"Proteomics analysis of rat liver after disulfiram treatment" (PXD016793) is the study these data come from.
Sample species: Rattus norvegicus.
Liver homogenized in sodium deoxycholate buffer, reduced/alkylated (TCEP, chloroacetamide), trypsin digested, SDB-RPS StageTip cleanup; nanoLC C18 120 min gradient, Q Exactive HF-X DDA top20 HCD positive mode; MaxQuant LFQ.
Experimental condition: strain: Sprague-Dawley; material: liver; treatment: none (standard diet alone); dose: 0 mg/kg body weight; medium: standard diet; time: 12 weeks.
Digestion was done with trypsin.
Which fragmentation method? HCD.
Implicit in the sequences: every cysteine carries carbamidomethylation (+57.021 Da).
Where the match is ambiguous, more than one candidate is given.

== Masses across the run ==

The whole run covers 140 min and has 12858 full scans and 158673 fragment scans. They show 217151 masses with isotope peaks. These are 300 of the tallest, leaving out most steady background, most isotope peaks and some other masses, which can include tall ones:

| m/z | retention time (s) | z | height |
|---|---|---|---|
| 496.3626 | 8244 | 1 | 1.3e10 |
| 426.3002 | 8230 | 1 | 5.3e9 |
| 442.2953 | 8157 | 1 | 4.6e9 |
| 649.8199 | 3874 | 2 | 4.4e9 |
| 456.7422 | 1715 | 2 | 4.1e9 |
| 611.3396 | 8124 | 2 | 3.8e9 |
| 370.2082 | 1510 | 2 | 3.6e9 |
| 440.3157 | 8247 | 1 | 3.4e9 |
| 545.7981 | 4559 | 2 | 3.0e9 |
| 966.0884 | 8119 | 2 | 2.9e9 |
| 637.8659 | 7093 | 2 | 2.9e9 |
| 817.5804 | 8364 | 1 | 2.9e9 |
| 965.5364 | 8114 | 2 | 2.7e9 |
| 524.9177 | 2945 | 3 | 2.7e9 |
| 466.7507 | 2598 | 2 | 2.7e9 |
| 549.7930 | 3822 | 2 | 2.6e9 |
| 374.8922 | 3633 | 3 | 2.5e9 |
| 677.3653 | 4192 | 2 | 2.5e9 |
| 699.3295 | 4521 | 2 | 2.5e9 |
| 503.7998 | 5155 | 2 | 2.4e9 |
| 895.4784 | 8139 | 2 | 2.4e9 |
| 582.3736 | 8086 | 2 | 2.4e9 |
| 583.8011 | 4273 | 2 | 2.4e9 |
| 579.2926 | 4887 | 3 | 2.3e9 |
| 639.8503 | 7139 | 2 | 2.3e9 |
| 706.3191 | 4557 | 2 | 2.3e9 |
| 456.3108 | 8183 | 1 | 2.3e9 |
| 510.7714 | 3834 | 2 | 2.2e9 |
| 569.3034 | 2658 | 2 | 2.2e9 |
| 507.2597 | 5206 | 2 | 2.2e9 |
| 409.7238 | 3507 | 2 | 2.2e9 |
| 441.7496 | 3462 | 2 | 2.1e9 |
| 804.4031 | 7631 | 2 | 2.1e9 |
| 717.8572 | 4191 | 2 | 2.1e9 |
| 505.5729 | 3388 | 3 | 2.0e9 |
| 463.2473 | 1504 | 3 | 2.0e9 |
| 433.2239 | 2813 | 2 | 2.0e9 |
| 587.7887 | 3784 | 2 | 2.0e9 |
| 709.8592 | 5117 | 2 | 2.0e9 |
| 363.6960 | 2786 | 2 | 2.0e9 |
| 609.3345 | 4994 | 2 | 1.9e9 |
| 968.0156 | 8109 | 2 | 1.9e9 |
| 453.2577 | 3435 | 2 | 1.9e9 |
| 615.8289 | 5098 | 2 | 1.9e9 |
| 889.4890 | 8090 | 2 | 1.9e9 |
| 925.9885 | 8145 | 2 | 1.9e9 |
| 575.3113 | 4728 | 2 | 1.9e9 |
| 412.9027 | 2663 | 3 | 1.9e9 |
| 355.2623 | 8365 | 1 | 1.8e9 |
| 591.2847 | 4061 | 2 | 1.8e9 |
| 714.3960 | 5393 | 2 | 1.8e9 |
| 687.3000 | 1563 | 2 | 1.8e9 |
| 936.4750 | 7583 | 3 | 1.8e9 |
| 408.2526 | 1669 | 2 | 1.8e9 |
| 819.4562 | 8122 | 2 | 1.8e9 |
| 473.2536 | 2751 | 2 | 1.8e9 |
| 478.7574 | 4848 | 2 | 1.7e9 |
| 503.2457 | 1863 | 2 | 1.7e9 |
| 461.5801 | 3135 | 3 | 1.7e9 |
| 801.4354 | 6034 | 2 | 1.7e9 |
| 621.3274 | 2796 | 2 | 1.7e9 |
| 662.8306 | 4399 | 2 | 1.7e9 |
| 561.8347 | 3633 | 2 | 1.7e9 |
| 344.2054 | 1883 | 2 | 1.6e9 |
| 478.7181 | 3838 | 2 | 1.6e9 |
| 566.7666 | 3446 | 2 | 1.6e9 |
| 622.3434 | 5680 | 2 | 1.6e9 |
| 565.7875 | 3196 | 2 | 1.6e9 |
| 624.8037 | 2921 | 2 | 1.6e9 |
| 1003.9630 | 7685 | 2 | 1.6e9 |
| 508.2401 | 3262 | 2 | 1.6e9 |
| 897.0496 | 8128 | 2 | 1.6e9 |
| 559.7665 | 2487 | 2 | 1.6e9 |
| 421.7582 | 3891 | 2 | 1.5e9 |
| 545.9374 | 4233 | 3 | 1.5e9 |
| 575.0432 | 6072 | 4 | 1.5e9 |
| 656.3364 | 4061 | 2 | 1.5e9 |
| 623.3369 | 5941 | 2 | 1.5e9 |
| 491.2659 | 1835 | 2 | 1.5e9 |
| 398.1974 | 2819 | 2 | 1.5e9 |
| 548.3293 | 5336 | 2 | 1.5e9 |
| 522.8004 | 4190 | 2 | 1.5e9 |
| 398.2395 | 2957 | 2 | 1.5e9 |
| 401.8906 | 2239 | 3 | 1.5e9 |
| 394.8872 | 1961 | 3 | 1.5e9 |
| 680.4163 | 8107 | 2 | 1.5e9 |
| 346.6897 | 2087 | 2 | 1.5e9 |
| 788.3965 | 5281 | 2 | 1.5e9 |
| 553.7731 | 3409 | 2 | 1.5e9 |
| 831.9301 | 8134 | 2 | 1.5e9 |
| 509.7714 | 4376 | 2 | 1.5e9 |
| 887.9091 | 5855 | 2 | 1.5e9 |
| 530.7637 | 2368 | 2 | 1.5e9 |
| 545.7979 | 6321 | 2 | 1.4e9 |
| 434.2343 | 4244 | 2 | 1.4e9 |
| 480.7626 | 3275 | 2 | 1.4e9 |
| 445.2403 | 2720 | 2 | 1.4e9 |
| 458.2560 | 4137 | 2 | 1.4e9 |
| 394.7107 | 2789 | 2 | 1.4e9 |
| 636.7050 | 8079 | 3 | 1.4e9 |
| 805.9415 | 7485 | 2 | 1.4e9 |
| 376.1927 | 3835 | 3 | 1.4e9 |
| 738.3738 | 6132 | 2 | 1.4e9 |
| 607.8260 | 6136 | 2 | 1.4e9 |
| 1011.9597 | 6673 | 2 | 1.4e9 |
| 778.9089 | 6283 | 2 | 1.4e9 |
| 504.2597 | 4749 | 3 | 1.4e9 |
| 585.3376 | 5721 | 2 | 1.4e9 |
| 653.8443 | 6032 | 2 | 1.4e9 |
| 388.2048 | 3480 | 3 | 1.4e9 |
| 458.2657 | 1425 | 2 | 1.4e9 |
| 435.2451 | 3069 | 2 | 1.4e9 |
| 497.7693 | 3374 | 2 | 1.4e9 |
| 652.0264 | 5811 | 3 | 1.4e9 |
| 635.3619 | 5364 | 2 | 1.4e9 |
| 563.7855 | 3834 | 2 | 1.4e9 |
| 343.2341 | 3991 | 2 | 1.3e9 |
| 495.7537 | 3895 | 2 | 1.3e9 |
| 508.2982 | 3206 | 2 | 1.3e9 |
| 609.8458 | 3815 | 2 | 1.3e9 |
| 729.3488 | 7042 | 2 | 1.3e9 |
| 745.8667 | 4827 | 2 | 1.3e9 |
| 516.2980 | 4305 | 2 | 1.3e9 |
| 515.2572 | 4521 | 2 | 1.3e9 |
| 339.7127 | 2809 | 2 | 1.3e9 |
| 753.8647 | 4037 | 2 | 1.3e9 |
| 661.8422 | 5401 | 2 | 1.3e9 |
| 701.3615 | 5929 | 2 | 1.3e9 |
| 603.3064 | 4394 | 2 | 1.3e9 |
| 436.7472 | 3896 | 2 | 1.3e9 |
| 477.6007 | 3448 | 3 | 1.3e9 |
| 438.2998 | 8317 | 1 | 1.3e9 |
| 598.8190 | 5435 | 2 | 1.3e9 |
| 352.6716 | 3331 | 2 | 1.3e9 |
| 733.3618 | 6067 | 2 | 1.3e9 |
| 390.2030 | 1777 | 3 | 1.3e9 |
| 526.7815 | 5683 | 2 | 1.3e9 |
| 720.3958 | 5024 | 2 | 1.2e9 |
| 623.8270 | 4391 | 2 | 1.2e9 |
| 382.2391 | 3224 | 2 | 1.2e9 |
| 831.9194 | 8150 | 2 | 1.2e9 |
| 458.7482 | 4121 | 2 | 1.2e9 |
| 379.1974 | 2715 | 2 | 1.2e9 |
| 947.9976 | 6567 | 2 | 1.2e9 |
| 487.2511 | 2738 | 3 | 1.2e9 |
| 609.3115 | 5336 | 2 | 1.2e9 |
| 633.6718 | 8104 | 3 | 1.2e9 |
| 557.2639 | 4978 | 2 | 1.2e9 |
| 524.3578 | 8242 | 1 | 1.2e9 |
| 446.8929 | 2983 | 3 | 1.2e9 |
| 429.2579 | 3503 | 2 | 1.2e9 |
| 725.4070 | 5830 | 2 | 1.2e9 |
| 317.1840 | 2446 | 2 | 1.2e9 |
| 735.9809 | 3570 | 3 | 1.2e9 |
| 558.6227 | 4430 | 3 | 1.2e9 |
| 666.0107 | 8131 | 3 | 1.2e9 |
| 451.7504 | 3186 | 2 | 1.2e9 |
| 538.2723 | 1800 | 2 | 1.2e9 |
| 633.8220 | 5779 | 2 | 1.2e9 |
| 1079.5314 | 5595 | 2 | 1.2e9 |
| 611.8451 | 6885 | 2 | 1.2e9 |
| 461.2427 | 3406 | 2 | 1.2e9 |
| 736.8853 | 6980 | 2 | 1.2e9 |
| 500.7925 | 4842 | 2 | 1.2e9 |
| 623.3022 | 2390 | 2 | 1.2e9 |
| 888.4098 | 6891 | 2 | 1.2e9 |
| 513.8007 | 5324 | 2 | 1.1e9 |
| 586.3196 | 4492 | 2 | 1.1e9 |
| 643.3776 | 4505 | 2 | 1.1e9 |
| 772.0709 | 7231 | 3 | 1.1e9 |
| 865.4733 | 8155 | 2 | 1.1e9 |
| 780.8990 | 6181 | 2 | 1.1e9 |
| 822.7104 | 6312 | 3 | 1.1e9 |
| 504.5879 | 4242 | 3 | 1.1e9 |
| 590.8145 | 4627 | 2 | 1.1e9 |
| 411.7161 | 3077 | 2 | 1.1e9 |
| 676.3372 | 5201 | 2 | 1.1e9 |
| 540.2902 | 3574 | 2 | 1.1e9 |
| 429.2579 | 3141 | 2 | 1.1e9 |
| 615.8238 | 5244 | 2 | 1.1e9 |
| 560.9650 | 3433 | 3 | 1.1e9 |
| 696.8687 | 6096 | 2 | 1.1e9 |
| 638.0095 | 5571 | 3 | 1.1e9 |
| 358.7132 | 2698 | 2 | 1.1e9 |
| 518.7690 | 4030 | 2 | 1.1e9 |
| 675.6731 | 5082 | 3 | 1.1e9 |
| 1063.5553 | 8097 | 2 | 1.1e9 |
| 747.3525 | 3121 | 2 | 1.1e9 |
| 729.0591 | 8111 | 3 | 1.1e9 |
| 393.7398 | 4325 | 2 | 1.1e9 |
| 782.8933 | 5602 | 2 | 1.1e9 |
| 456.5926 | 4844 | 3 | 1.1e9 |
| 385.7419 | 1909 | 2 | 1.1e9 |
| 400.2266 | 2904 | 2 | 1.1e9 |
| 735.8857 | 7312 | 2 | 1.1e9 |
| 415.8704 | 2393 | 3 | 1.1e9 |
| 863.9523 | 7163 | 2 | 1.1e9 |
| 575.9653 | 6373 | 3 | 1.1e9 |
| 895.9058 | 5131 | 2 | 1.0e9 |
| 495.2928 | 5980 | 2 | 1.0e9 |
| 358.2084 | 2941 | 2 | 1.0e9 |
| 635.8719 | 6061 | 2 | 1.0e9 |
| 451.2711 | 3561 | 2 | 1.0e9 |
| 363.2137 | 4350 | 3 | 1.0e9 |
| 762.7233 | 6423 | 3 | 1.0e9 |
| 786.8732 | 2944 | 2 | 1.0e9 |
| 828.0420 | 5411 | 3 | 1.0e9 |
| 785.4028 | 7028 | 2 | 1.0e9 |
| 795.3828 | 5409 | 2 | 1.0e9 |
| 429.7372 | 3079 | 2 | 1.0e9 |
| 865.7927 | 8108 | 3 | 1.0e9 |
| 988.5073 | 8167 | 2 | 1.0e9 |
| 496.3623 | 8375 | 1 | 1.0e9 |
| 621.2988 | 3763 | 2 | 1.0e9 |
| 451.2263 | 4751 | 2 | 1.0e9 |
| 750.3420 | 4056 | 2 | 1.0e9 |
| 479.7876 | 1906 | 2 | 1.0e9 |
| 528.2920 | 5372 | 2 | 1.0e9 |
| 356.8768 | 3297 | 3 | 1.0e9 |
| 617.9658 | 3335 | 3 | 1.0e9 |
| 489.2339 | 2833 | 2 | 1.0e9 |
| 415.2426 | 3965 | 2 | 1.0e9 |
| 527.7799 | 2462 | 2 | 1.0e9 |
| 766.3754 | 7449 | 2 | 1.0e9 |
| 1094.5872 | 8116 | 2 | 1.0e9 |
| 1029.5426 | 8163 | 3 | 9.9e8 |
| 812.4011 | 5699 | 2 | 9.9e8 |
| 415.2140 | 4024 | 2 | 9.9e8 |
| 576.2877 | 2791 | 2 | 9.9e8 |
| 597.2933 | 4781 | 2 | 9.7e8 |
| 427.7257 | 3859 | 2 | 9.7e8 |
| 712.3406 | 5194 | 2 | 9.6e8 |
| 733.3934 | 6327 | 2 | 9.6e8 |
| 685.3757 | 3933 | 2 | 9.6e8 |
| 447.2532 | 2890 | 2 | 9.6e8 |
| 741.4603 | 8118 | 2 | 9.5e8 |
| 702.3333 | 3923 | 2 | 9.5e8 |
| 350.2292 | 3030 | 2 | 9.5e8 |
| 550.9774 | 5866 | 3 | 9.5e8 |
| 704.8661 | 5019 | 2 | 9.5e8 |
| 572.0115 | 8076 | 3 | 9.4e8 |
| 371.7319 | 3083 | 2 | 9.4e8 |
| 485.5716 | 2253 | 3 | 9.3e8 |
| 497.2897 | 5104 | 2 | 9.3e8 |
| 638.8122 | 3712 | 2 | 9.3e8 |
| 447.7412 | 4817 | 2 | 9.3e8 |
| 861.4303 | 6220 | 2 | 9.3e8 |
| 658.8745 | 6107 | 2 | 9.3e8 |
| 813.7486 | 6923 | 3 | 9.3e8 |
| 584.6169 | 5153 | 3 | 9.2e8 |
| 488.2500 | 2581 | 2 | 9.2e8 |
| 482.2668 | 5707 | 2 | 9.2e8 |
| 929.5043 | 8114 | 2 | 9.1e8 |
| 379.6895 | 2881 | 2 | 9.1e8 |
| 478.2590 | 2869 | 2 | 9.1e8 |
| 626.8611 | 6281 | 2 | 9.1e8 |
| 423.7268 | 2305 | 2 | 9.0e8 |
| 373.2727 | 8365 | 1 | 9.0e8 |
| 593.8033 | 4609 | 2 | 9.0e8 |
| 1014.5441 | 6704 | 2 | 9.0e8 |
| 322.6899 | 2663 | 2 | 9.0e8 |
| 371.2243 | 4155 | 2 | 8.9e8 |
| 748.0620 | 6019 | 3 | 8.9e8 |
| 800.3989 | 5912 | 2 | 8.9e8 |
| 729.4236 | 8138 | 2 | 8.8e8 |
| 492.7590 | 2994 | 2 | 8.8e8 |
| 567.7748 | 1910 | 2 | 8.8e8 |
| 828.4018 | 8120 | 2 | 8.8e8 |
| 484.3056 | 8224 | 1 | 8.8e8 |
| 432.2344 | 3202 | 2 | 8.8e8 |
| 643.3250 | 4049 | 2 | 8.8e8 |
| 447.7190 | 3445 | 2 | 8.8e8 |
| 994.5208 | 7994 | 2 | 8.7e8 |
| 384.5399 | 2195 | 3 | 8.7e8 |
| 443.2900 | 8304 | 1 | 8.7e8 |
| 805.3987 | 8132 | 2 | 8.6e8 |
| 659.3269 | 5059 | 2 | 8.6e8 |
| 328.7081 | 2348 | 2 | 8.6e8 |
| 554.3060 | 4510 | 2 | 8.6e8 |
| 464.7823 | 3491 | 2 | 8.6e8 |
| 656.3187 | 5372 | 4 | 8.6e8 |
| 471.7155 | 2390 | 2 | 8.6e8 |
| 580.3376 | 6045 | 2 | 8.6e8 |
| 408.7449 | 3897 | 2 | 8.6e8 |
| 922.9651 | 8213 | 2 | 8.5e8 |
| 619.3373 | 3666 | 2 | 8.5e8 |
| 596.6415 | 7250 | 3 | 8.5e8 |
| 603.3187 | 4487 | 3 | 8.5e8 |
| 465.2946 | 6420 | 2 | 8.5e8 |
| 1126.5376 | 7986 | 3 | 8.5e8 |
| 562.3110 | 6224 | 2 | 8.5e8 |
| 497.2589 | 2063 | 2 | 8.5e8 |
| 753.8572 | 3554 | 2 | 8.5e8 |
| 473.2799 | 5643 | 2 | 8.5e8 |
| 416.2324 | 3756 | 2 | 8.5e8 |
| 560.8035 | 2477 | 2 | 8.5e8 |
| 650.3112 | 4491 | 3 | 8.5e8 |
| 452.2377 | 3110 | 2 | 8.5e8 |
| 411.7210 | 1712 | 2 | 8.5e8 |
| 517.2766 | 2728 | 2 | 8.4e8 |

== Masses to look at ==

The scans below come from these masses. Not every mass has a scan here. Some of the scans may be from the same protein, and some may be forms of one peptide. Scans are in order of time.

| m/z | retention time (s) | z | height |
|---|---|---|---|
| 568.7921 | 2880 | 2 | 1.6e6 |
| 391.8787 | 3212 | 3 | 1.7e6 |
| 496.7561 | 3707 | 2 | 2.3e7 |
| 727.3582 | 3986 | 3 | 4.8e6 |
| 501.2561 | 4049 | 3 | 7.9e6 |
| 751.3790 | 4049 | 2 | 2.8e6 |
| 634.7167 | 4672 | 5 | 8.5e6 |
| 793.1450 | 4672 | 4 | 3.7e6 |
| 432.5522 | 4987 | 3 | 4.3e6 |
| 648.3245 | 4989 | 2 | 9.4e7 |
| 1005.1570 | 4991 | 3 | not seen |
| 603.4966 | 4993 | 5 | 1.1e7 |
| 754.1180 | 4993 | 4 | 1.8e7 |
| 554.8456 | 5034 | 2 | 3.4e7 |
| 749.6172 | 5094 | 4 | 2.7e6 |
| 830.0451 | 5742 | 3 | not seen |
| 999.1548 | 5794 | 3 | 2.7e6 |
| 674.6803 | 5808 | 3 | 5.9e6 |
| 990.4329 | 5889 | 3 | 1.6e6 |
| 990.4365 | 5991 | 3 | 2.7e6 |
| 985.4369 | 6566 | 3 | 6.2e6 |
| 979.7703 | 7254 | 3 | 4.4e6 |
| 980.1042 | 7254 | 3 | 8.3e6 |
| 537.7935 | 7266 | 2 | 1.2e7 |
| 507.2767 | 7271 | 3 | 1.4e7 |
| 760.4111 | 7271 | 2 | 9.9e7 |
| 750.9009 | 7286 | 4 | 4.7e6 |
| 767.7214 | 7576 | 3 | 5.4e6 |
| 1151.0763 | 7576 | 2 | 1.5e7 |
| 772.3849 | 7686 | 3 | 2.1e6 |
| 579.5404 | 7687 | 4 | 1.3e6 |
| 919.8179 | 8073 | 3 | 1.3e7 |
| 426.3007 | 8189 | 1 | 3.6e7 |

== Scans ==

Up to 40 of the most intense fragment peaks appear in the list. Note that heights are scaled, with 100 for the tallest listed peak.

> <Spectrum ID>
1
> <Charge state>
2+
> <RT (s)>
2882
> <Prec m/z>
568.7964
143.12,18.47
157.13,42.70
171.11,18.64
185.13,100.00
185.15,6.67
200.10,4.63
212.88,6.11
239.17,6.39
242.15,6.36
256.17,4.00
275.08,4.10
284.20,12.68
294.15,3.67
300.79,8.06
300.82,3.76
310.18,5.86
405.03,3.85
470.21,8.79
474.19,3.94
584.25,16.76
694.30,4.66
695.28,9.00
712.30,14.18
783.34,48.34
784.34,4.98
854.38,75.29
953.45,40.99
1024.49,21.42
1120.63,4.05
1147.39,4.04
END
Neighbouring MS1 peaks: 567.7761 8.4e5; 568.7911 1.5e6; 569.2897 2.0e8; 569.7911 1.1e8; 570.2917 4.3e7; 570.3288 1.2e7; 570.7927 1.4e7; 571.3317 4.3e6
Candidate sequences: unidentified
Seems to contain ions of: IAVAAQNCYK (2+, m/z 569.29): b2 185.13, b3 284.20, y2 310.18, y3 470.21, y4 584.25, y5 712.30, y6 783.34, y7 854.38, y8 953.45, y9 1024.49

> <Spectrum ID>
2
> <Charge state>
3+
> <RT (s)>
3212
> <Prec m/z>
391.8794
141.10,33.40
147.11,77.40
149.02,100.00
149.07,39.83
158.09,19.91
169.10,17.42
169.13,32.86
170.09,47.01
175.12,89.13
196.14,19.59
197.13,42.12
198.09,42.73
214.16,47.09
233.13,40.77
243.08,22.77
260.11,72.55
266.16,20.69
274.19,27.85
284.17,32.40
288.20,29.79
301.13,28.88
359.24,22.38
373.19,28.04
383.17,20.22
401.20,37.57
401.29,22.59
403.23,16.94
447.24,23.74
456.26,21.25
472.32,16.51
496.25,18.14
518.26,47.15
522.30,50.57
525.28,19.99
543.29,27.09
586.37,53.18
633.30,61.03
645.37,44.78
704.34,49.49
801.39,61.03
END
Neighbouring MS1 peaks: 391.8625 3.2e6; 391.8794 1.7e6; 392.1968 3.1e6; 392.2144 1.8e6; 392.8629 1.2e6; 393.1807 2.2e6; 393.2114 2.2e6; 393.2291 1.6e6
Candidate sequences:
1. RELGSLDEVR	99%
Ions assigned:
175.12: y1
518.26: y4
274.19: y2
543.29: b5
456.26: b4
525.28: b5-H2O
158.09: y1-NH3
403.23: y3
Probable second peptide in the scan: MQLPAGEYHK (3+, m/z 391.86): y1 147.11, b2 260.11, y2 284.17, b3 373.19, y3 447.24, y5 633.30, y6 704.34, y7 801.39

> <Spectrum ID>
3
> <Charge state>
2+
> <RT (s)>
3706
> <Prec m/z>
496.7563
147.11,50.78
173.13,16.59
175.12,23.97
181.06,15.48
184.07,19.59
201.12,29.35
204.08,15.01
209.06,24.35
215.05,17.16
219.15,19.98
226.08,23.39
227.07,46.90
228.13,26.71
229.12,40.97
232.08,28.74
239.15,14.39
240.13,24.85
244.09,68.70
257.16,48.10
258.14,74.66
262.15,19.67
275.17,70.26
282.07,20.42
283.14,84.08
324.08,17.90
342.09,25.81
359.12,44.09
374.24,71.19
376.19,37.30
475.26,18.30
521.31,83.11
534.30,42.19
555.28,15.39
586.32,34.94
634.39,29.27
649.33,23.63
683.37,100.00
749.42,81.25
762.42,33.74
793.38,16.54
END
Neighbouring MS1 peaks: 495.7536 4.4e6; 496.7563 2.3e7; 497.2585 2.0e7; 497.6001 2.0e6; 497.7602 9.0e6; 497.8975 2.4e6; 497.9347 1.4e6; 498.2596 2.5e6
Candidate sequences:
1. DQDIFVQK	99%
Ions assigned:
521.31: y4
749.42: y6
258.14: y2-NH3
374.24: y3
275.17: y2
244.09: b2
147.11: y1
257.16: y2-H2O
227.07: b2-NH3
359.12: b3
229.12: DI internal
376.19: DIF internal
201.12: DI-CO internal
634.39: y5
228.13: VQ internal
342.09: b3-NH3
226.08: b2-H2O
475.26: DIFV internal

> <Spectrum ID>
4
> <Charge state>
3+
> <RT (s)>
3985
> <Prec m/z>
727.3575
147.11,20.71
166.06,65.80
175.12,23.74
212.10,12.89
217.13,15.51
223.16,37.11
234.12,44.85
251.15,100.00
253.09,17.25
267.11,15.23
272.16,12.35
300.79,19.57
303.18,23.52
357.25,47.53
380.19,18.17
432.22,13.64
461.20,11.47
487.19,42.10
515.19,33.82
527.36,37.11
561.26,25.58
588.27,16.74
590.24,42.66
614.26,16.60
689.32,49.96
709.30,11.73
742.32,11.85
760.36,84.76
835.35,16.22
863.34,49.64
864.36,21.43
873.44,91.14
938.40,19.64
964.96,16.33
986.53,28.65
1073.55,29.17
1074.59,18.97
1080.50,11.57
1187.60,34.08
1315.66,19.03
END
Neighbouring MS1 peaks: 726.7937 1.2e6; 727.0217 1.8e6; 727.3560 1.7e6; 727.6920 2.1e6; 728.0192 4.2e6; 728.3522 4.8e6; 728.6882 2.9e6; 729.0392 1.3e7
Candidate sequences: unknown

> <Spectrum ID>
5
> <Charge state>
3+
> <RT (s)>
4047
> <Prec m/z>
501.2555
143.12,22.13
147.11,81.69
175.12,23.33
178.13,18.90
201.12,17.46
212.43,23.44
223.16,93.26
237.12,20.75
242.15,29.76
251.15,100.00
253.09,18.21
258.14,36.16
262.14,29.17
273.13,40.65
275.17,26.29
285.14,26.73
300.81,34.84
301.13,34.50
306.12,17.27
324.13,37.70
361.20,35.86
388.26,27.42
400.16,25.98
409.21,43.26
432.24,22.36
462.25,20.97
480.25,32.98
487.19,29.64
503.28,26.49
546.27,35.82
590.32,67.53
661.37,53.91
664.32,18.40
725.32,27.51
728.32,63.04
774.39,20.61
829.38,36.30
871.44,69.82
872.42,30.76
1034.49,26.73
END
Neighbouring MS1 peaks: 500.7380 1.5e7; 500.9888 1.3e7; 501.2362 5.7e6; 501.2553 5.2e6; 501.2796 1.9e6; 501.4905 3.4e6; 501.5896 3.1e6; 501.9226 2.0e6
Candidate sequences:
1. IM[Oxidation]HCLGLASDIQK	98%
Ions assigned:
147.11: y1
590.32: y5
728.32: b6
258.14: y2-NH3
242.15: GLA internal
388.26: y3
503.28: y4
275.17: y2
664.32: b6-CH4SO
Probable second peptide in the scan: HLQTYGEHYPLDHFDK (4+, m/z 500.74): b2 251.15, y2 262.14, y3 409.21, b4 480.25, y4 546.27, y7 871.44, y8 1034.49

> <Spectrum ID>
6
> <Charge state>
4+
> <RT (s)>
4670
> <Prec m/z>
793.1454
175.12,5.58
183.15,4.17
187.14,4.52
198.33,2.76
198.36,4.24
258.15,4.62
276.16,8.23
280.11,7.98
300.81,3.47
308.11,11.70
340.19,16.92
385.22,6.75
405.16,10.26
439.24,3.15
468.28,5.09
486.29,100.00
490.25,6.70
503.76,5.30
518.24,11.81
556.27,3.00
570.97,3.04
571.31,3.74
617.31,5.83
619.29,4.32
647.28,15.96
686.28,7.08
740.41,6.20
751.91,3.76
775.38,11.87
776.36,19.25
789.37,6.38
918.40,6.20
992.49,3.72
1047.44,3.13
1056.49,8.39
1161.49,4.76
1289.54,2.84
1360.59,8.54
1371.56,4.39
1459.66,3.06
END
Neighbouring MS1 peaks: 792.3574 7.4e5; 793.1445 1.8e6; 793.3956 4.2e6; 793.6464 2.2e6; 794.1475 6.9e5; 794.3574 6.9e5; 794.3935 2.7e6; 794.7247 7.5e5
Candidate sequences:
1. RLN[Deamidated]GVQAHELGLVNHAVAQNEEGDAAYHR	95%
Ions assigned:
1360.59: y12
385.22: b3
789.37: y7
740.41: b7
918.40: y8
617.31: y5
175.12: y1
503.76: b9++
1161.49: y10
751.91: b14++
571.31: b16+++ M+1
439.24: b8++
1047.44: y9
1459.66: y13
570.97: b16+++
1289.54: y11

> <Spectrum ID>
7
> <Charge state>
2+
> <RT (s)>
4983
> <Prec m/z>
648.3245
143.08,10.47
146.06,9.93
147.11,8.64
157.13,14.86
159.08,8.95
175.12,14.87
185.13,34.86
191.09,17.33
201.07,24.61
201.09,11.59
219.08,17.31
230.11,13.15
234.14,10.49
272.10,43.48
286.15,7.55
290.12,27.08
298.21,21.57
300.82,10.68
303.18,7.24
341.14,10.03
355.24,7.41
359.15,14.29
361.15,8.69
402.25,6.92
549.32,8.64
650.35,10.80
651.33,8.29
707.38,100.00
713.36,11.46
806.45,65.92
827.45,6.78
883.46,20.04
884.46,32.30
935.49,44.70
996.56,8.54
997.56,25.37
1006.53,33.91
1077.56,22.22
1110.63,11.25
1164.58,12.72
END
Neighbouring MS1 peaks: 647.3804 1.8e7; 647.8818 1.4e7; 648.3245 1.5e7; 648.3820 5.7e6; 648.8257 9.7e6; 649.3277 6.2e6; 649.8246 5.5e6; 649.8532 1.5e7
Candidate sequences:
1. MSAAEVGTFVQR	99%
Ions assigned:
707.38: y6
806.45: y7
935.49: y8
272.10: b3-H2O
1006.53: y9
290.12: b3
201.07: b2-H2O
1077.56: y10
191.09: a2
219.08: b2
175.12: y1
359.15: SAAE internal
230.11: SAA internal
1164.58: y11
201.09: AE internal
143.08: AA internal
159.08: SA internal
361.15: b4
549.32: y4
286.15: y2-NH3
303.18: y2
402.25: y3

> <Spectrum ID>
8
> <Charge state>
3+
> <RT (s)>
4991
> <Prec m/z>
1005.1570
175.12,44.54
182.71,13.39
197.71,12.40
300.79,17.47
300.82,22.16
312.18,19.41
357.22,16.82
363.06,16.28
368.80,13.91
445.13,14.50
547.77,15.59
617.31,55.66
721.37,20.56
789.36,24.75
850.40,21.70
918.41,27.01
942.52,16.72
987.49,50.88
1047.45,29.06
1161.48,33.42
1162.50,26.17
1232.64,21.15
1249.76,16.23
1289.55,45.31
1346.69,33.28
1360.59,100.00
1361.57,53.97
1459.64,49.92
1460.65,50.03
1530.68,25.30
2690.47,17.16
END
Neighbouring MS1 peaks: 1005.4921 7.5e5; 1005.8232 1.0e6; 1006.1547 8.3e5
Against scan 6, this peptide measures about 156.10 Da lighter. Recurring here: that scan's y5, y7, y8, y9, y10, y11, y12 and y13.
Candidate sequences:
1. LN[Deamidated]GVQAHELGLVNHAVAQNEEGDAAYHR	90%
Ions assigned:
1360.59: y12
617.31: y5
1460.65: y13 M+1
1459.64: y13
1289.55: y11
175.12: y1
1161.48: y10
1346.69: b13
1047.45: y9
918.41: y8
1530.68: y14
789.36: y7
850.40: b8
1232.64: b12
721.37: b7
312.18: y2

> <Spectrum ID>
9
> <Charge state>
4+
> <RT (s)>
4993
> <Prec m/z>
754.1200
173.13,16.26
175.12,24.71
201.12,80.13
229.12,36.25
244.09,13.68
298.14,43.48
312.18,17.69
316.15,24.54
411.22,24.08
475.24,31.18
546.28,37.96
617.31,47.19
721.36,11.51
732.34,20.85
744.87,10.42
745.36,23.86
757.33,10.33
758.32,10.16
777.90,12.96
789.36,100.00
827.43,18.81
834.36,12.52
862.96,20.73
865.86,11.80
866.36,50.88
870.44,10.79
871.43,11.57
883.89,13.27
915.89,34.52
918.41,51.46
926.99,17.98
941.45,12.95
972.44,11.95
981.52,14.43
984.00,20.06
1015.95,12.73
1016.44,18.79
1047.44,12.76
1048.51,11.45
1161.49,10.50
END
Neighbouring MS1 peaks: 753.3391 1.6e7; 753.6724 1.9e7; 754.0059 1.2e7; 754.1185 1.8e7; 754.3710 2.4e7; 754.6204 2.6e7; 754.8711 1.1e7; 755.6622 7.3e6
The same neutral mass as scan 8, in a different charge state and at about the same time. Shared peaks include scan 8's b7, y1, y2, y5, y7, y8, y9 and y10.
Candidate sequences:
1. LN[Deamidated]GVQAHELGLVNHAVAQNEEGDAAYHR	95%
Ions assigned:
789.36: y7
201.12: a2
918.41: y8
617.31: y5
546.28: y4
229.12: b2
475.24: y3
175.12: y1
732.34: y6
862.96: b17++
984.00: b19++
827.43: b16++
926.99: b18++
312.18: y2
244.09: NE internal
777.90: b15++
1047.44: y9
721.36: b7
1161.49: y10
757.33: y14-NH3++

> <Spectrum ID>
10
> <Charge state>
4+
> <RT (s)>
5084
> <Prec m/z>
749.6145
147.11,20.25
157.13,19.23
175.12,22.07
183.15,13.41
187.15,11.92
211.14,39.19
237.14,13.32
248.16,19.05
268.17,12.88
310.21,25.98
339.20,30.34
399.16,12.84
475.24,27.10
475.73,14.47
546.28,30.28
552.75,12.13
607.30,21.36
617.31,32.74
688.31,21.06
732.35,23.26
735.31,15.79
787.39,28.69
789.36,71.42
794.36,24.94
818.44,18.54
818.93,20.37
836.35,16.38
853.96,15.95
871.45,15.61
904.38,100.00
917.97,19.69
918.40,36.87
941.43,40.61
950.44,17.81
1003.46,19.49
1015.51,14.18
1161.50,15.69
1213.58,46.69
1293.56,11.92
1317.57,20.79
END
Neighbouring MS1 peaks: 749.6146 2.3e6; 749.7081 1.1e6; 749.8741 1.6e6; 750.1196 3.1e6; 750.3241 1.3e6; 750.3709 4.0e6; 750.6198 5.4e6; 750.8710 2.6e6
Candidate sequences:
1. LN[Ammonia-loss]GVQAHELGLVNHAVAQNEEGDAAYHR	15%
2. LNGVQAHELGLVN[Ammonia-loss]HAVAQNEEGDAAYHR	15%
3. LNGVQ[Ammonia-loss]AHELGLVNHAVAQNEEGDAAYHR	5%
4. anything else	65%
Same sequence; the site is what is uncertain.
Ions assigned (first sequence):
789.36: y7
918.40: y8
617.31: y5
546.28: y4
475.24: y3
732.35: y6
175.12: y1
917.97: b18++
818.44: b16++
853.96: b17++
1161.50: y10

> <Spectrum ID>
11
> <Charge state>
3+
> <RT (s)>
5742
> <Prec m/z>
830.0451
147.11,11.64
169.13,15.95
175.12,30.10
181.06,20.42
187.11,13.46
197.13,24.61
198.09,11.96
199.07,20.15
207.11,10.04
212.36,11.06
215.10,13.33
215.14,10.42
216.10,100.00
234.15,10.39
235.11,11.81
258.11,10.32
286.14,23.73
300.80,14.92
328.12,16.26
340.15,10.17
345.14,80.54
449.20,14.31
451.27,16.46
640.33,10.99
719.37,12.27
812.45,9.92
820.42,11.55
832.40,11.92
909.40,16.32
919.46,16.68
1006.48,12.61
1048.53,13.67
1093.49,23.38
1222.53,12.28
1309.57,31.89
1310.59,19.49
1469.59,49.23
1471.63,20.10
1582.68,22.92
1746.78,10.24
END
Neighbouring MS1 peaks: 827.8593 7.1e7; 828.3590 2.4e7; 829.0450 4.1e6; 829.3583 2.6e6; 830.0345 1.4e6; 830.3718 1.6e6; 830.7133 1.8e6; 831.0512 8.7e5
Candidate sequences:
1. SQEIDVAYICSESSSHEDYIR	90%
Ions assigned:
216.10: b2
345.14: b3
1469.59: y12
1309.57: y11
175.12: y1
286.14: DVA internal
1093.49: y9
1582.68: y13
199.07: b2-NH3
451.27: y3
328.12: b3-NH3
449.20: DVAY internal
187.11: DV-CO internal
215.10: DV internal
1222.53: y10
198.09: b2-H2O
832.40: y6
235.11: AY internal
258.11: QE internal
207.11: AY-CO internal

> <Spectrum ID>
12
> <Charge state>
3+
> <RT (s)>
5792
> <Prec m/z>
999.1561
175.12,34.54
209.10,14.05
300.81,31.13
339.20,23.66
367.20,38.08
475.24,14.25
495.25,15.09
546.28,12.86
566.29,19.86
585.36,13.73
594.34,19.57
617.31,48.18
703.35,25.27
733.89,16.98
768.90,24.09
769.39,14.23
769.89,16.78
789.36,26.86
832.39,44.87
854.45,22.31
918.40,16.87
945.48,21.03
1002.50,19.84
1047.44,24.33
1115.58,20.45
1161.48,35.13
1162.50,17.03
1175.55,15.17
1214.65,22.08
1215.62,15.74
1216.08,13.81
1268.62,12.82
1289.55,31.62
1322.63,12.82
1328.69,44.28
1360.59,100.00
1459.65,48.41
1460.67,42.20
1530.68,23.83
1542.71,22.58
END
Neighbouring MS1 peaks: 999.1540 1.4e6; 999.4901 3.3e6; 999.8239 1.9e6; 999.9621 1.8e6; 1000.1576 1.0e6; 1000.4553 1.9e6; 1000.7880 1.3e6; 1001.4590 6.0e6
Against scan 8, the neutral mass is about 18.00 Da lighter. Shared peaks include that scan's y7, y8, y9, y10, y11, y12, y13 and y14. Shifted by that mass: scan 8's b7 to 703.35, b8 to 832.39, b12 to 1214.65, b13 to 1328.69.
Candidate sequences:
1. LN[Ammonia-loss]GVQAHELGLVNHAVAQNEEGDAAYHR	65%
2. anything else	35%
Ions assigned:
1360.59: y12
1459.65: y13
617.31: y5
832.39: b8
1328.69: b13
367.20: b4
1161.48: y10
175.12: y1
1289.55: y11
789.36: y7
703.35: b7
1047.44: y9
768.90: b15++
1530.68: y14
339.20: a4
1214.65: b12
945.48: b9
1115.58: b11
566.29: b6
1002.50: b10
918.40: y8
495.25: b5
475.24: y3
209.10: AH internal
546.28: y4

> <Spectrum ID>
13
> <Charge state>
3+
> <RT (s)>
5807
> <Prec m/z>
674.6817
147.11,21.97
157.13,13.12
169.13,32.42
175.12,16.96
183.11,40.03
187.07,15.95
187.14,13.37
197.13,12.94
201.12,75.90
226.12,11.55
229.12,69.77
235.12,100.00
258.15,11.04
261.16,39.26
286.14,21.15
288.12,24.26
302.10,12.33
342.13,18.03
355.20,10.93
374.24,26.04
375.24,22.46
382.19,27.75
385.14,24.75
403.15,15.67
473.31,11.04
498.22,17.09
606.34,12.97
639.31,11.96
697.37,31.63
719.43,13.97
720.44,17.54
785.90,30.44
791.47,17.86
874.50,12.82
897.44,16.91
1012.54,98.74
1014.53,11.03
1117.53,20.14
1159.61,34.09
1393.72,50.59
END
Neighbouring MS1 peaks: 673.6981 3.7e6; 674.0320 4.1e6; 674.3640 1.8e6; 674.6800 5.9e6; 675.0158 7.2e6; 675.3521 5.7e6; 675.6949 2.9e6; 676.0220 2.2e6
Candidate sequences:
1. LDGETIPHFPANQEVLNK	99%
Ions assigned:
235.12: PH internal
1012.54: y9
201.12: a2
229.12: b2
1393.72: y12
261.16: y2
1159.61: y10
697.37: y12++
382.19: PHF internal
374.24: y3
288.12: GET internal
147.11: y1
286.14: b3
498.22: b5-H2O
187.07: GE internal
403.15: DGET internal
302.10: DGE internal
639.31: PANQEV internal
258.15: a3
473.31: y4

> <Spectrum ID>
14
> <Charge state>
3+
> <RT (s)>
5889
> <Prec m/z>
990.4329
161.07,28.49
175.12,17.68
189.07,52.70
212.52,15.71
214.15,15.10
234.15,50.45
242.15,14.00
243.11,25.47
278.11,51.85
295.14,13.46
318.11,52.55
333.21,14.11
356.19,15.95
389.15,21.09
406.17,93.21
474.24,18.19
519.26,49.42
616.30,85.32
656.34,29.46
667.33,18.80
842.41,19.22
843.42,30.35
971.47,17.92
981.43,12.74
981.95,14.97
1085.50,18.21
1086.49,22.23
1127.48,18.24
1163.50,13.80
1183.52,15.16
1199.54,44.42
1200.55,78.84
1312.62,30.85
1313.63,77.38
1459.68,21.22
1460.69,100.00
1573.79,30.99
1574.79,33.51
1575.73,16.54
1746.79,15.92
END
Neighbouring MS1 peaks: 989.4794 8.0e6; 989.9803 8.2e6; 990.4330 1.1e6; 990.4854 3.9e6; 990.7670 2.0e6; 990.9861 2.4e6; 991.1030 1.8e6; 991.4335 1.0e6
Candidate sequences:
1. GMEVDIASGM[Oxidation]AIEHM[Oxidation]CYAQNIPTQDR	90%
Ions assigned:
616.30: y5
189.07: b2
318.11: b3
519.26: y4
843.42: y7
161.07: a2
1127.48: y19++
971.47: y8
175.12: y1
356.19: y6-H2O++
981.95: y16++
Probable second peptide in the scan: YNQLFINNEWHDAVSK (2+, m/z 989.48): y2 234.15, b2 278.11, y3 333.21, b3 406.17, y6 656.34, y9 1085.50, y10 1199.54, y11 1312.62, b11 1459.68

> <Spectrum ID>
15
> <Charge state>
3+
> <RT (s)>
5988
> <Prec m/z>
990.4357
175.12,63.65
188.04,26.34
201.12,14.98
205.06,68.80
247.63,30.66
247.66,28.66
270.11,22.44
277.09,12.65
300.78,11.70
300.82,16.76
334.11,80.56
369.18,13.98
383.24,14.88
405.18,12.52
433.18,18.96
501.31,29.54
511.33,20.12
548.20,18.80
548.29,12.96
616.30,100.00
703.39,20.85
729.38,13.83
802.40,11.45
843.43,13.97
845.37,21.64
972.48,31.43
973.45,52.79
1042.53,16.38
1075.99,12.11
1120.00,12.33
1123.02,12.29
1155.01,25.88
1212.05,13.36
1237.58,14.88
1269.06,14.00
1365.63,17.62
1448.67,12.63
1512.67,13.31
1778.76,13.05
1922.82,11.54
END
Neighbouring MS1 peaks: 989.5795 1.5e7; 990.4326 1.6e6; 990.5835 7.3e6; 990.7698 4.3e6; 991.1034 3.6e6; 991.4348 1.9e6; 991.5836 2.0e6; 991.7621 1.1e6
The same precursor as scan 14, but 2 min later. A modification may sit on another residue here, which would move the fragments between the two sites. Shared peaks include that scan's y1, y5 and y7.
Candidate sequences:
1. GM[Oxidation]EVDIASGMAIEHM[Oxidation]CYAQNIPTQDR	95%
Ions assigned:
616.30: y5
334.11: b3
205.06: b2
175.12: y1
1155.01: y20++
270.11: b3-CH4SO
433.18: b4
548.20: b5
1365.63: y11
1042.53: y9
1269.06: y22++
369.18: b4-CH4SO
843.43: y7
729.38: y6
1512.67: y12
1778.76: y14
277.09: M[Oxidation]E internal
405.18: a4
1075.99: y18++

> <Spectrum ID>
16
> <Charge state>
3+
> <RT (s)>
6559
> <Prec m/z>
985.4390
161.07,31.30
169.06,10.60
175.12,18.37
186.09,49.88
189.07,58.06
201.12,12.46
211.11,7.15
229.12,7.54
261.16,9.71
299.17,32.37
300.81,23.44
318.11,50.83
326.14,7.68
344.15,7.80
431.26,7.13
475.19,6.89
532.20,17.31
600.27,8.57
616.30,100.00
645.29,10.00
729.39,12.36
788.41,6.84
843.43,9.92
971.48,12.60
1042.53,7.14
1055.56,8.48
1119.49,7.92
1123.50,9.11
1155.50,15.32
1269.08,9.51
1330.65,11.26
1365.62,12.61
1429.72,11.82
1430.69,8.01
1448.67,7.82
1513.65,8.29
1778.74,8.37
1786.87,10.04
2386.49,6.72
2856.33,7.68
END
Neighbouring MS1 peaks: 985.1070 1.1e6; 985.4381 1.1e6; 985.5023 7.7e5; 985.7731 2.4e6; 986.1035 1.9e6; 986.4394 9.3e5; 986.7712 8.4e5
Candidate sequences:
1. GMEVDIASGMAIEHM[Oxidation]CYAQNIPTQDR at M+1	75%
2. GMEVDIASGM[Oxidation]AIEHMCYAQNIPTQDR at M+1	20%
Same sequence; the site is what is uncertain.
Ions assigned (first sequence):
616.30: y5
189.07: b2
318.11: b3
161.07: a2
175.12: y1
532.20: b5
1365.62: y11
971.48: y8
201.12: EV-CO internal
729.39: y6
645.29: b6
843.43: y7
1269.08: y22++
1778.74: y14
1119.49: y19++
1448.67: y25++
344.15: EVD internal
326.14: EVD-H2O internal
229.12: EV internal
211.11: EV-H2O internal
1042.53: y9
475.19: MEVD internal

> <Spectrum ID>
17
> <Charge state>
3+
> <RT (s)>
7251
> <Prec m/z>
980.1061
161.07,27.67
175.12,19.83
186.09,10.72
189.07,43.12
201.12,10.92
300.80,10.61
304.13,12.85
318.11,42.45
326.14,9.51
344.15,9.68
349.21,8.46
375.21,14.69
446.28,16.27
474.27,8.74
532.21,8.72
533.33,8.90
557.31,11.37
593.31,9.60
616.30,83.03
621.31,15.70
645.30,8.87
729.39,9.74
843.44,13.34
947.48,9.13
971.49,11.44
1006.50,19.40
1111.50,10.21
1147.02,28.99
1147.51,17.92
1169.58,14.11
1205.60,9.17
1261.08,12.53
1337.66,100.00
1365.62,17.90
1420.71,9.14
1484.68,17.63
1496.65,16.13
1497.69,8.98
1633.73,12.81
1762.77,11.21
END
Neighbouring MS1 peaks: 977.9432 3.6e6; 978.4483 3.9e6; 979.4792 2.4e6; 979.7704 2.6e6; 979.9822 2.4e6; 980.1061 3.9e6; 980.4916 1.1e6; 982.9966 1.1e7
Candidate sequences:
1. GMEVDIASGMAIEHMCYAQNIPTQDR at M+1	99%
Ions assigned:
616.30: y5
189.07: b2
318.11: b3
1147.02: y20++
161.07: a2
175.12: y1
1365.62: y11
1496.65: y12
843.44: y7
1633.73: y13
1261.08: y22++
971.49: y8
1762.77: y14
1111.50: y19++
729.39: y6
344.15: EVD internal
326.14: EVD-H2O internal
1205.60: y10
645.30: b6
532.21: b5

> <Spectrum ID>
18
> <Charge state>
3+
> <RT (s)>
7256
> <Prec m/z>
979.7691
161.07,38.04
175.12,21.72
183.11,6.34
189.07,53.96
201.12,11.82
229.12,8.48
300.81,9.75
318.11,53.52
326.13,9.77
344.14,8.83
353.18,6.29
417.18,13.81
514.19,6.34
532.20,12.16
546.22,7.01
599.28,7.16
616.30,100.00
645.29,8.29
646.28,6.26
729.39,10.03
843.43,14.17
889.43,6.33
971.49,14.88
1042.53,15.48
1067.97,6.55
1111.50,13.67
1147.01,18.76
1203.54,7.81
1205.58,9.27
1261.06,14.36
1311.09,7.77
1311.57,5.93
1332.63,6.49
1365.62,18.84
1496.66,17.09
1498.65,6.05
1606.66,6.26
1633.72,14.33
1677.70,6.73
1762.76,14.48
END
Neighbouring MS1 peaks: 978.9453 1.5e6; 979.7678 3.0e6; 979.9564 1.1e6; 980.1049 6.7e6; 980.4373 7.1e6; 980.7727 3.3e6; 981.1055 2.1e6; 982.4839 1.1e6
Against scan 14, the neutral mass is about 31.99 Da lighter. The peaks in common include that scan's b2, b3, y1, y5, y7 and y8. Shifted by that mass, divided by the ion's charge: scan 14's y19++ to 1111.50.
Candidate sequences:
1. GMEVDIASGMAIEHMCYAQNIPTQDR	99%
Ions assigned:
616.30: y5
189.07: b2
318.11: b3
161.07: a2
175.12: y1
1365.62: y11
1147.01: y20++
1496.66: y12
1042.53: y9
971.49: y8
1762.76: y14
1261.06: y22++
1633.72: y13
843.43: y7
417.18: b4
1111.50: y19++
532.20: b5
201.12: EV-CO internal
729.39: y6
326.13: EVD-H2O internal
1205.58: y10
344.14: EVD internal
229.12: EV internal
645.29: b6
1203.54: y21++
599.28: y5-NH3
1067.97: y18++
514.19: b5-H2O

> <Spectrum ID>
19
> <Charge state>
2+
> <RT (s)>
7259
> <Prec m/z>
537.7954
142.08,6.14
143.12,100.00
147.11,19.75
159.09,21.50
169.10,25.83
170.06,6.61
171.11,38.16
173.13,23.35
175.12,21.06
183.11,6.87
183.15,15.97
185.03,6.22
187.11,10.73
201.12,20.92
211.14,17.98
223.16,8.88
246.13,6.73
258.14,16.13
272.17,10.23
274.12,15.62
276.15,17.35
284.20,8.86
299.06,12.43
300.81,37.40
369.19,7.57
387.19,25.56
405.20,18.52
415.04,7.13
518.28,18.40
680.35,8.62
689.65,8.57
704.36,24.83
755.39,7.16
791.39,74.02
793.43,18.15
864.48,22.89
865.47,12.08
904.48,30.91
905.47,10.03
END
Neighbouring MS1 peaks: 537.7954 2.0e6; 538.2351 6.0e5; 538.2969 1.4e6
Candidate sequences:
1. GLLSWIEEK	99%
Ions assigned:
143.12: a2
791.39: y6
171.11: b2
904.48: y7
387.19: y3-H2O
704.36: y5
173.13: LS-CO internal
159.09: imm. W
201.12: LS internal
147.11: y1
405.20: y3
518.28: y4
276.15: y2
258.14: y2-H2O
274.12: SW internal
284.20: b3
183.11: LS-H2O internal

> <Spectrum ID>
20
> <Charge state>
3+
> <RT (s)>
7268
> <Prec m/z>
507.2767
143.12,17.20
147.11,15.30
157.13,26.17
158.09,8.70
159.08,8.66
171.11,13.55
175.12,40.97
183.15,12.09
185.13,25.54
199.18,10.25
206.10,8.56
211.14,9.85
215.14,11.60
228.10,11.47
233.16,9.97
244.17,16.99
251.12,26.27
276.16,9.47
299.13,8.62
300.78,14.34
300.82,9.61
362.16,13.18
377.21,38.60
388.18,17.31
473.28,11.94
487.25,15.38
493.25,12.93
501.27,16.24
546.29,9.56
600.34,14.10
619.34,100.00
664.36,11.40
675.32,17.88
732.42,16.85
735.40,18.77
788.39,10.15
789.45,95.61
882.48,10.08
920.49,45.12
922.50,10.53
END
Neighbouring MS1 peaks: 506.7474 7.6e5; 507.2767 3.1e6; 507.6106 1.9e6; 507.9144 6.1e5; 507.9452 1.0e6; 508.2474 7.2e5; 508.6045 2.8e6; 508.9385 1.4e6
Candidate sequences:
1. IAASSAVMGLIETTR	99%
Ions assigned:
619.34: y5
789.45: y7
920.49: y8
175.12: y1
377.21: y3
157.13: a2
185.13: b2
143.12: AV-CO internal
732.42: y6
501.27: b6
600.34: b7
171.11: AV internal
788.39: b9
276.16: y2
158.09: y1-NH3
159.08: AS internal

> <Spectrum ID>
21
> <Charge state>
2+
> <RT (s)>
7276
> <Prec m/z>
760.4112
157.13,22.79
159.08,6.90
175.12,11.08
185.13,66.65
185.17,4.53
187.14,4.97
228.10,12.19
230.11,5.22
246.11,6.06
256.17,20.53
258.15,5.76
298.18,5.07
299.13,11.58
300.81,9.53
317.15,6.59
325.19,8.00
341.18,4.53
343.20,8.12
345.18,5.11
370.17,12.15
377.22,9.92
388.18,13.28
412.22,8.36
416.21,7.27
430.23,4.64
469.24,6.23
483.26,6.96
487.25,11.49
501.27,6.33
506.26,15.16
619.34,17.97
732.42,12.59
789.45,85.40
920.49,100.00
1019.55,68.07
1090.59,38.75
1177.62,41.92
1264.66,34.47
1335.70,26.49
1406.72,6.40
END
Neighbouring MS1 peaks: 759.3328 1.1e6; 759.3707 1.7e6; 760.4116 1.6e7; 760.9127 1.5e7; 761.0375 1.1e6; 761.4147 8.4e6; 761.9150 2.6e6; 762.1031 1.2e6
The same neutral mass as scan 20, in a different charge state and at about the same time. Shared peaks include that scan's b2, b6, y1, y3, y5, y6, y7 and y8.
Candidate sequences:
1. IAASSAVMGLIETTR	99%
Ions assigned:
920.49: y8
789.45: y7
1019.55: y9
185.13: b2
1177.62: y11
1090.59: y10
1264.66: y12
1335.70: y13
157.13: a2
256.17: b3
619.34: y5
506.26: y4
732.42: y6
228.10: ASS-H2O internal
175.12: y1
377.22: y3
412.22: b5-H2O
343.20: b4
325.19: b4-H2O
483.26: b6-H2O
159.08: AS internal
317.15: AASS internal
501.27: b6
246.11: ASS internal
258.15: SAV internal
230.11: AAS internal
345.18: SSAV internal
430.23: b5

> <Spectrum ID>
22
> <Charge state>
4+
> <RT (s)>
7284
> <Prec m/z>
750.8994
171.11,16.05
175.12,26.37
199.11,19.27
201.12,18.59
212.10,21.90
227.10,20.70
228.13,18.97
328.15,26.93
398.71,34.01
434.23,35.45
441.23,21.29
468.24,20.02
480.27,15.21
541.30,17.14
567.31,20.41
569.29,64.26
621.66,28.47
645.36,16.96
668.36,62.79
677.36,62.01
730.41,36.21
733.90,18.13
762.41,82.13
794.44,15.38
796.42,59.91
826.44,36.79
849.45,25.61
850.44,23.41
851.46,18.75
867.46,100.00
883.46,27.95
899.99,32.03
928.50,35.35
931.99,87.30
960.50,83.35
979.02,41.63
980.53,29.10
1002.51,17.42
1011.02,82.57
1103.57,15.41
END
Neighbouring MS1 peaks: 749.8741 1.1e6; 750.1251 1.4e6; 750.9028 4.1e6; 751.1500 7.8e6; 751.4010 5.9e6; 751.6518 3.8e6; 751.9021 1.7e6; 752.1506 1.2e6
Candidate sequences:
1. TPEIQVQALTGPNQGITEILM[Oxidation]NRPHAR	80%
2. PTEIQVQALTGPNQGITEILM[Oxidation]NRPHAR	15%
The order of two neighbouring residues is in doubt.
Ions assigned (first sequence):
867.46: b8
931.99: y16++
960.50: y17++
1011.02: y18++
762.41: y13++
569.29: b5
668.36: b6
677.36: y11++
796.42: b7
979.02: y18-CH4SO++
826.44: y14++
730.41: y13-CH4SO++
928.50: y17-CH4SO++
899.99: y16-CH4SO++
980.53: b9
621.66: y16+++
883.46: y15++
328.15: b3
175.12: y1
849.45: b8-H2O
212.10: PN internal
441.23: b4
227.10: PE internal
567.31: PEIQV internal
468.24: PEIQ internal
199.11: b2
228.13: QV internal
851.46: y15-CH4SO++
733.90: y12++
1002.51: y18-NH3++
541.30: a5
645.36: y11-CH4SO++
171.11: a2
794.44: y14-CH4SO++
480.27: y4

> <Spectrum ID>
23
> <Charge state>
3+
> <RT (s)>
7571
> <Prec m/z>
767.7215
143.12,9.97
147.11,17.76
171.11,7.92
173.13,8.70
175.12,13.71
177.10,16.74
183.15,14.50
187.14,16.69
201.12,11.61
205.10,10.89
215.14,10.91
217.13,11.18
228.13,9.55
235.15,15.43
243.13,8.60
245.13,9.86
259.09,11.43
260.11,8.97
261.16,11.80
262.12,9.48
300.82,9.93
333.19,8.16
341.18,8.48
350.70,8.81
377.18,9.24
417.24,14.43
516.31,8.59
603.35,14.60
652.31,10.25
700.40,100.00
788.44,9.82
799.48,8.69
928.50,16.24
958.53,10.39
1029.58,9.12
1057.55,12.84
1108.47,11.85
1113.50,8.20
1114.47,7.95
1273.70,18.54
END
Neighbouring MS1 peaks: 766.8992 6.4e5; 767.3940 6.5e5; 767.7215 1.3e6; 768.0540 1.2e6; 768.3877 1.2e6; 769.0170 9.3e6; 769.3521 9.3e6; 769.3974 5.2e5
Candidate sequences:
1. YVNFQFTSGSLEEVPSVGVNK	99%
Ions assigned:
700.40: y7
147.11: y1
928.50: y9
235.15: a2
603.35: y6
417.24: y4
1057.55: y10
261.16: y2
201.12: SL internal
259.09: EE internal
215.14: LE-CO internal
652.31: b5
245.13: b2-H2O
262.12: NF internal
377.18: b3
350.70: y7++
173.13: SL-CO internal
799.48: y8
243.13: LE internal
516.31: y5
341.18: PSVG internal
1113.50: b10-H2O
1114.47: b10-NH3

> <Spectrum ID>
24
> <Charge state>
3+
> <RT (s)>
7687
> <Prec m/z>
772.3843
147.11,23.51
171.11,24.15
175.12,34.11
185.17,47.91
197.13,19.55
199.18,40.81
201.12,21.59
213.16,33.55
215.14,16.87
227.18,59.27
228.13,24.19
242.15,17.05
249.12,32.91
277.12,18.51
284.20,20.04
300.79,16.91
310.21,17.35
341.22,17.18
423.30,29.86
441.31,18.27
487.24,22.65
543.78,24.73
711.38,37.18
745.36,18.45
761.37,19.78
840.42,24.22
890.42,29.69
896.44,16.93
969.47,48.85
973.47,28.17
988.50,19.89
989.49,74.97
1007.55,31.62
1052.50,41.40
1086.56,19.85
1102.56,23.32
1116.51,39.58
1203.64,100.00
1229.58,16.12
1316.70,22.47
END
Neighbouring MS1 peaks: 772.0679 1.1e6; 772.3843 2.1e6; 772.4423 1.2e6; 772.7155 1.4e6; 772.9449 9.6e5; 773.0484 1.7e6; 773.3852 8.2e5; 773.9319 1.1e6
Candidate sequences:
1. VLHEEHVELLM[Oxidation]EEFEFLR	99%
Ions assigned:
969.47: y7
185.17: a2
1116.51: y8
711.38: y5
175.12: y1
213.16: b2
973.47: b8
543.78: b9++
840.42: y6
487.24: b8++
1086.56: b9
745.36: b6
1229.58: y9

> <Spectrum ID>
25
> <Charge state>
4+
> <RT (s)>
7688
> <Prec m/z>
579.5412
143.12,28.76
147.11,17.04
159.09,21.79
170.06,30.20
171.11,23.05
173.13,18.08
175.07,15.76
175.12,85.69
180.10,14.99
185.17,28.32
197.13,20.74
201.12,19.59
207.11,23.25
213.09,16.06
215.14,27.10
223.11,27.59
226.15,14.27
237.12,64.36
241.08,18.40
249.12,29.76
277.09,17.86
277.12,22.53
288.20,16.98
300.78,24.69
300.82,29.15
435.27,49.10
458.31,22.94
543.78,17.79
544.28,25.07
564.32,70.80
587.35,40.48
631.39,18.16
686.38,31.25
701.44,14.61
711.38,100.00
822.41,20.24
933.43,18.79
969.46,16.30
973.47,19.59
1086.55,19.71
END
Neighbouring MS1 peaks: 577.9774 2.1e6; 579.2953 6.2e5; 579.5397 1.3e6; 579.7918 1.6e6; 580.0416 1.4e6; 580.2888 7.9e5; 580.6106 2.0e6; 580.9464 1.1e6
Same neutral mass as scan 24, in a different charge state and at about the same time. The peaks in common include that scan's b8, b9, b9++, y1, y5 and y7.
Candidate sequences:
1. VLHEEHVELLM[Oxidation]EEFEFLR	99%
Ions assigned:
711.38: y5
175.12: y1
564.32: y4
435.27: y3
249.12: b6+++
185.17: a2
277.12: EF internal
822.41: y6-H2O
1086.55: b9
973.47: b8
277.09: M[Oxidation]E internal
543.78: b9++
288.20: y2
969.46: y7

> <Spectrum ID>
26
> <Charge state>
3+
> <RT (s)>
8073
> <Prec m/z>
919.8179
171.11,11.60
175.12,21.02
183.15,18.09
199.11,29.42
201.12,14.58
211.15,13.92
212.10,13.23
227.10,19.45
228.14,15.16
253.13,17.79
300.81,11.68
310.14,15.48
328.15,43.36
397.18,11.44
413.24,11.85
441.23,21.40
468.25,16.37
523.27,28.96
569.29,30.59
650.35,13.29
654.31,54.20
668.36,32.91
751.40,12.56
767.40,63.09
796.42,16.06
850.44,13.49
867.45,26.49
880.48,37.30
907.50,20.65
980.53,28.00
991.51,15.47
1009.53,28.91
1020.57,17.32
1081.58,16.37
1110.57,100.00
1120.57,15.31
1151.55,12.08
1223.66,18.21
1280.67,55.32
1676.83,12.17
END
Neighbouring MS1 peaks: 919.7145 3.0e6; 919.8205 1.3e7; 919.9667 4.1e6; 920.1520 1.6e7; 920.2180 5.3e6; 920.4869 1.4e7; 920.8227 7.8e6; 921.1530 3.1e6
Candidate sequences:
1. TPEIQVQALTGPNQGITEILMNRPH	99%
Ions assigned:
1110.57: y9
767.40: y6
1280.67: y11
654.31: y5
328.15: b3
880.48: y7
668.36: b6
569.29: b5
199.11: b2
523.27: y4
1009.53: y8
980.53: b9
867.45: b8
441.23: b4
227.10: PE internal
1223.66: y10
253.13: y2
468.25: PEIQ internal
1081.58: b10
796.42: b7
310.14: b3-H2O
991.51: y8-H2O
228.14: QV internal
850.44: b8-NH3
650.35: b6-H2O
212.10: PN internal
1676.83: y15
413.24: a4
171.11: a2
397.18: GPNQ internal

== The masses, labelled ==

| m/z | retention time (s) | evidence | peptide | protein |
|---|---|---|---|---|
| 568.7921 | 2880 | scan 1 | unassigned | - |
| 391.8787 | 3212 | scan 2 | RELGSLDEVR | Blvra |
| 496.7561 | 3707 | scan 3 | DQDIFVQK | Blvra |
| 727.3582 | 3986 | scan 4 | unassigned | - |
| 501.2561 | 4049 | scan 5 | IM[Oxidation]HCLGLASDIQK | Blvra |
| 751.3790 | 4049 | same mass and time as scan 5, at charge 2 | IM[Oxidation]HCLGLASDIQK | Blvra |
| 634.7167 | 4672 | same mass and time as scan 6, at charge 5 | RLN[Deamidated]GVQAHELGLVNHAVAQNEEGDAAYHR | Echdc2 |
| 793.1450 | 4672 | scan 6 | RLN[Deamidated]GVQAHELGLVNHAVAQNEEGDAAYHR | Echdc2 |
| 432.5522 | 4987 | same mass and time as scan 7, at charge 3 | MSAAEVGTFVQR | Echdc2 |
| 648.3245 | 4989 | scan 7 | MSAAEVGTFVQR | Echdc2 |
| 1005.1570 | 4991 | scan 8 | LN[Deamidated]GVQAHELGLVNHAVAQNEEGDAAYHR | Echdc2 |
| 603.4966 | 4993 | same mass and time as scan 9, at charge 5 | LN[Deamidated]GVQAHELGLVNHAVAQNEEGDAAYHR | Echdc2 |
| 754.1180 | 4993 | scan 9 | LN[Deamidated]GVQAHELGLVNHAVAQNEEGDAAYHR | Echdc2 |
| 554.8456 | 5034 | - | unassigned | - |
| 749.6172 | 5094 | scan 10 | LN[Ammonia-loss]GVQAHELGLVNHAVAQNEEGDAAYHR (only a guess) | Echdc2, if the peptide is right |
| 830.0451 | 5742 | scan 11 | SQEIDVAYICSESSSHEDYIR | Blvra |
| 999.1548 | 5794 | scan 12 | LN[Ammonia-loss]GVQAHELGLVNHAVAQNEEGDAAYHR (uncertain) | Echdc2, if the peptide is right |
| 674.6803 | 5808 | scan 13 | LDGETIPHFPANQEVLNK | Adss2 |
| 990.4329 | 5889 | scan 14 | GMEVDIASGM[Oxidation]AIEHM[Oxidation]CYAQNIPTQDR | Echdc2 |
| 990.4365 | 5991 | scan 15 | GM[Oxidation]EVDIASGMAIEHM[Oxidation]CYAQNIPTQDR | Echdc2 |
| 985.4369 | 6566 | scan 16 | GMEVDIASGMAIEHM[Oxidation]CYAQNIPTQDR at M+1 (site uncertain) | Echdc2 |
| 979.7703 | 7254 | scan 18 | GMEVDIASGMAIEHMCYAQNIPTQDR | Echdc2 |
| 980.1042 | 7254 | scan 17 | GMEVDIASGMAIEHMCYAQNIPTQDR at M+1 | Echdc2 |
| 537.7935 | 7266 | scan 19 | GLLSWIEEK | Blvra |
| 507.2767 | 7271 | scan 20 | IAASSAVMGLIETTR | Echdc2 |
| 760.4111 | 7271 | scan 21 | IAASSAVMGLIETTR | Echdc2 |
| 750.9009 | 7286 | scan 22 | TPEIQVQALTGPNQGITEILM[Oxidation]NRPHAR (uncertain) | Echdc2, if the peptide is right |
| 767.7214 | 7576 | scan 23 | YVNFQFTSGSLEEVPSVGVNK | Blvra |
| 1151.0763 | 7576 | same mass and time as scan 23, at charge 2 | YVNFQFTSGSLEEVPSVGVNK | Blvra |
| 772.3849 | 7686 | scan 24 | VLHEEHVELLM[Oxidation]EEFEFLR | Blvra |
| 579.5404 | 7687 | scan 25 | VLHEEHVELLM[Oxidation]EEFEFLR | Blvra |
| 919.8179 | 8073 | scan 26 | TPEIQVQALTGPNQGITEILMNRPH | Echdc2 |
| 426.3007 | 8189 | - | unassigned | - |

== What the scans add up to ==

- Scans 2, 3, 5, 11, 19, 23, 24 and 25: 7 peptides of Biliverdin reductase A (Blvra, P46844). These scans cover residues 45-54, 64-84, 119-136, 210-218, 227-247, 253-260 and 277-289 of its 295 residues.
- Scans 6, 7, 8, 9, 14, 15, 16, 17, 18, 20, 21 and 26: 6 peptides of Enoyl Coenzyme A hydratase domain containing 2 (Predicted), isoform CRA_a (Echdc2, A6JYU2). These scans cover residues 31-55, 106-117, 155-169, 199-227 and 253-278 of its 296 residues. Scans 10, 12 and 22 may belong here too.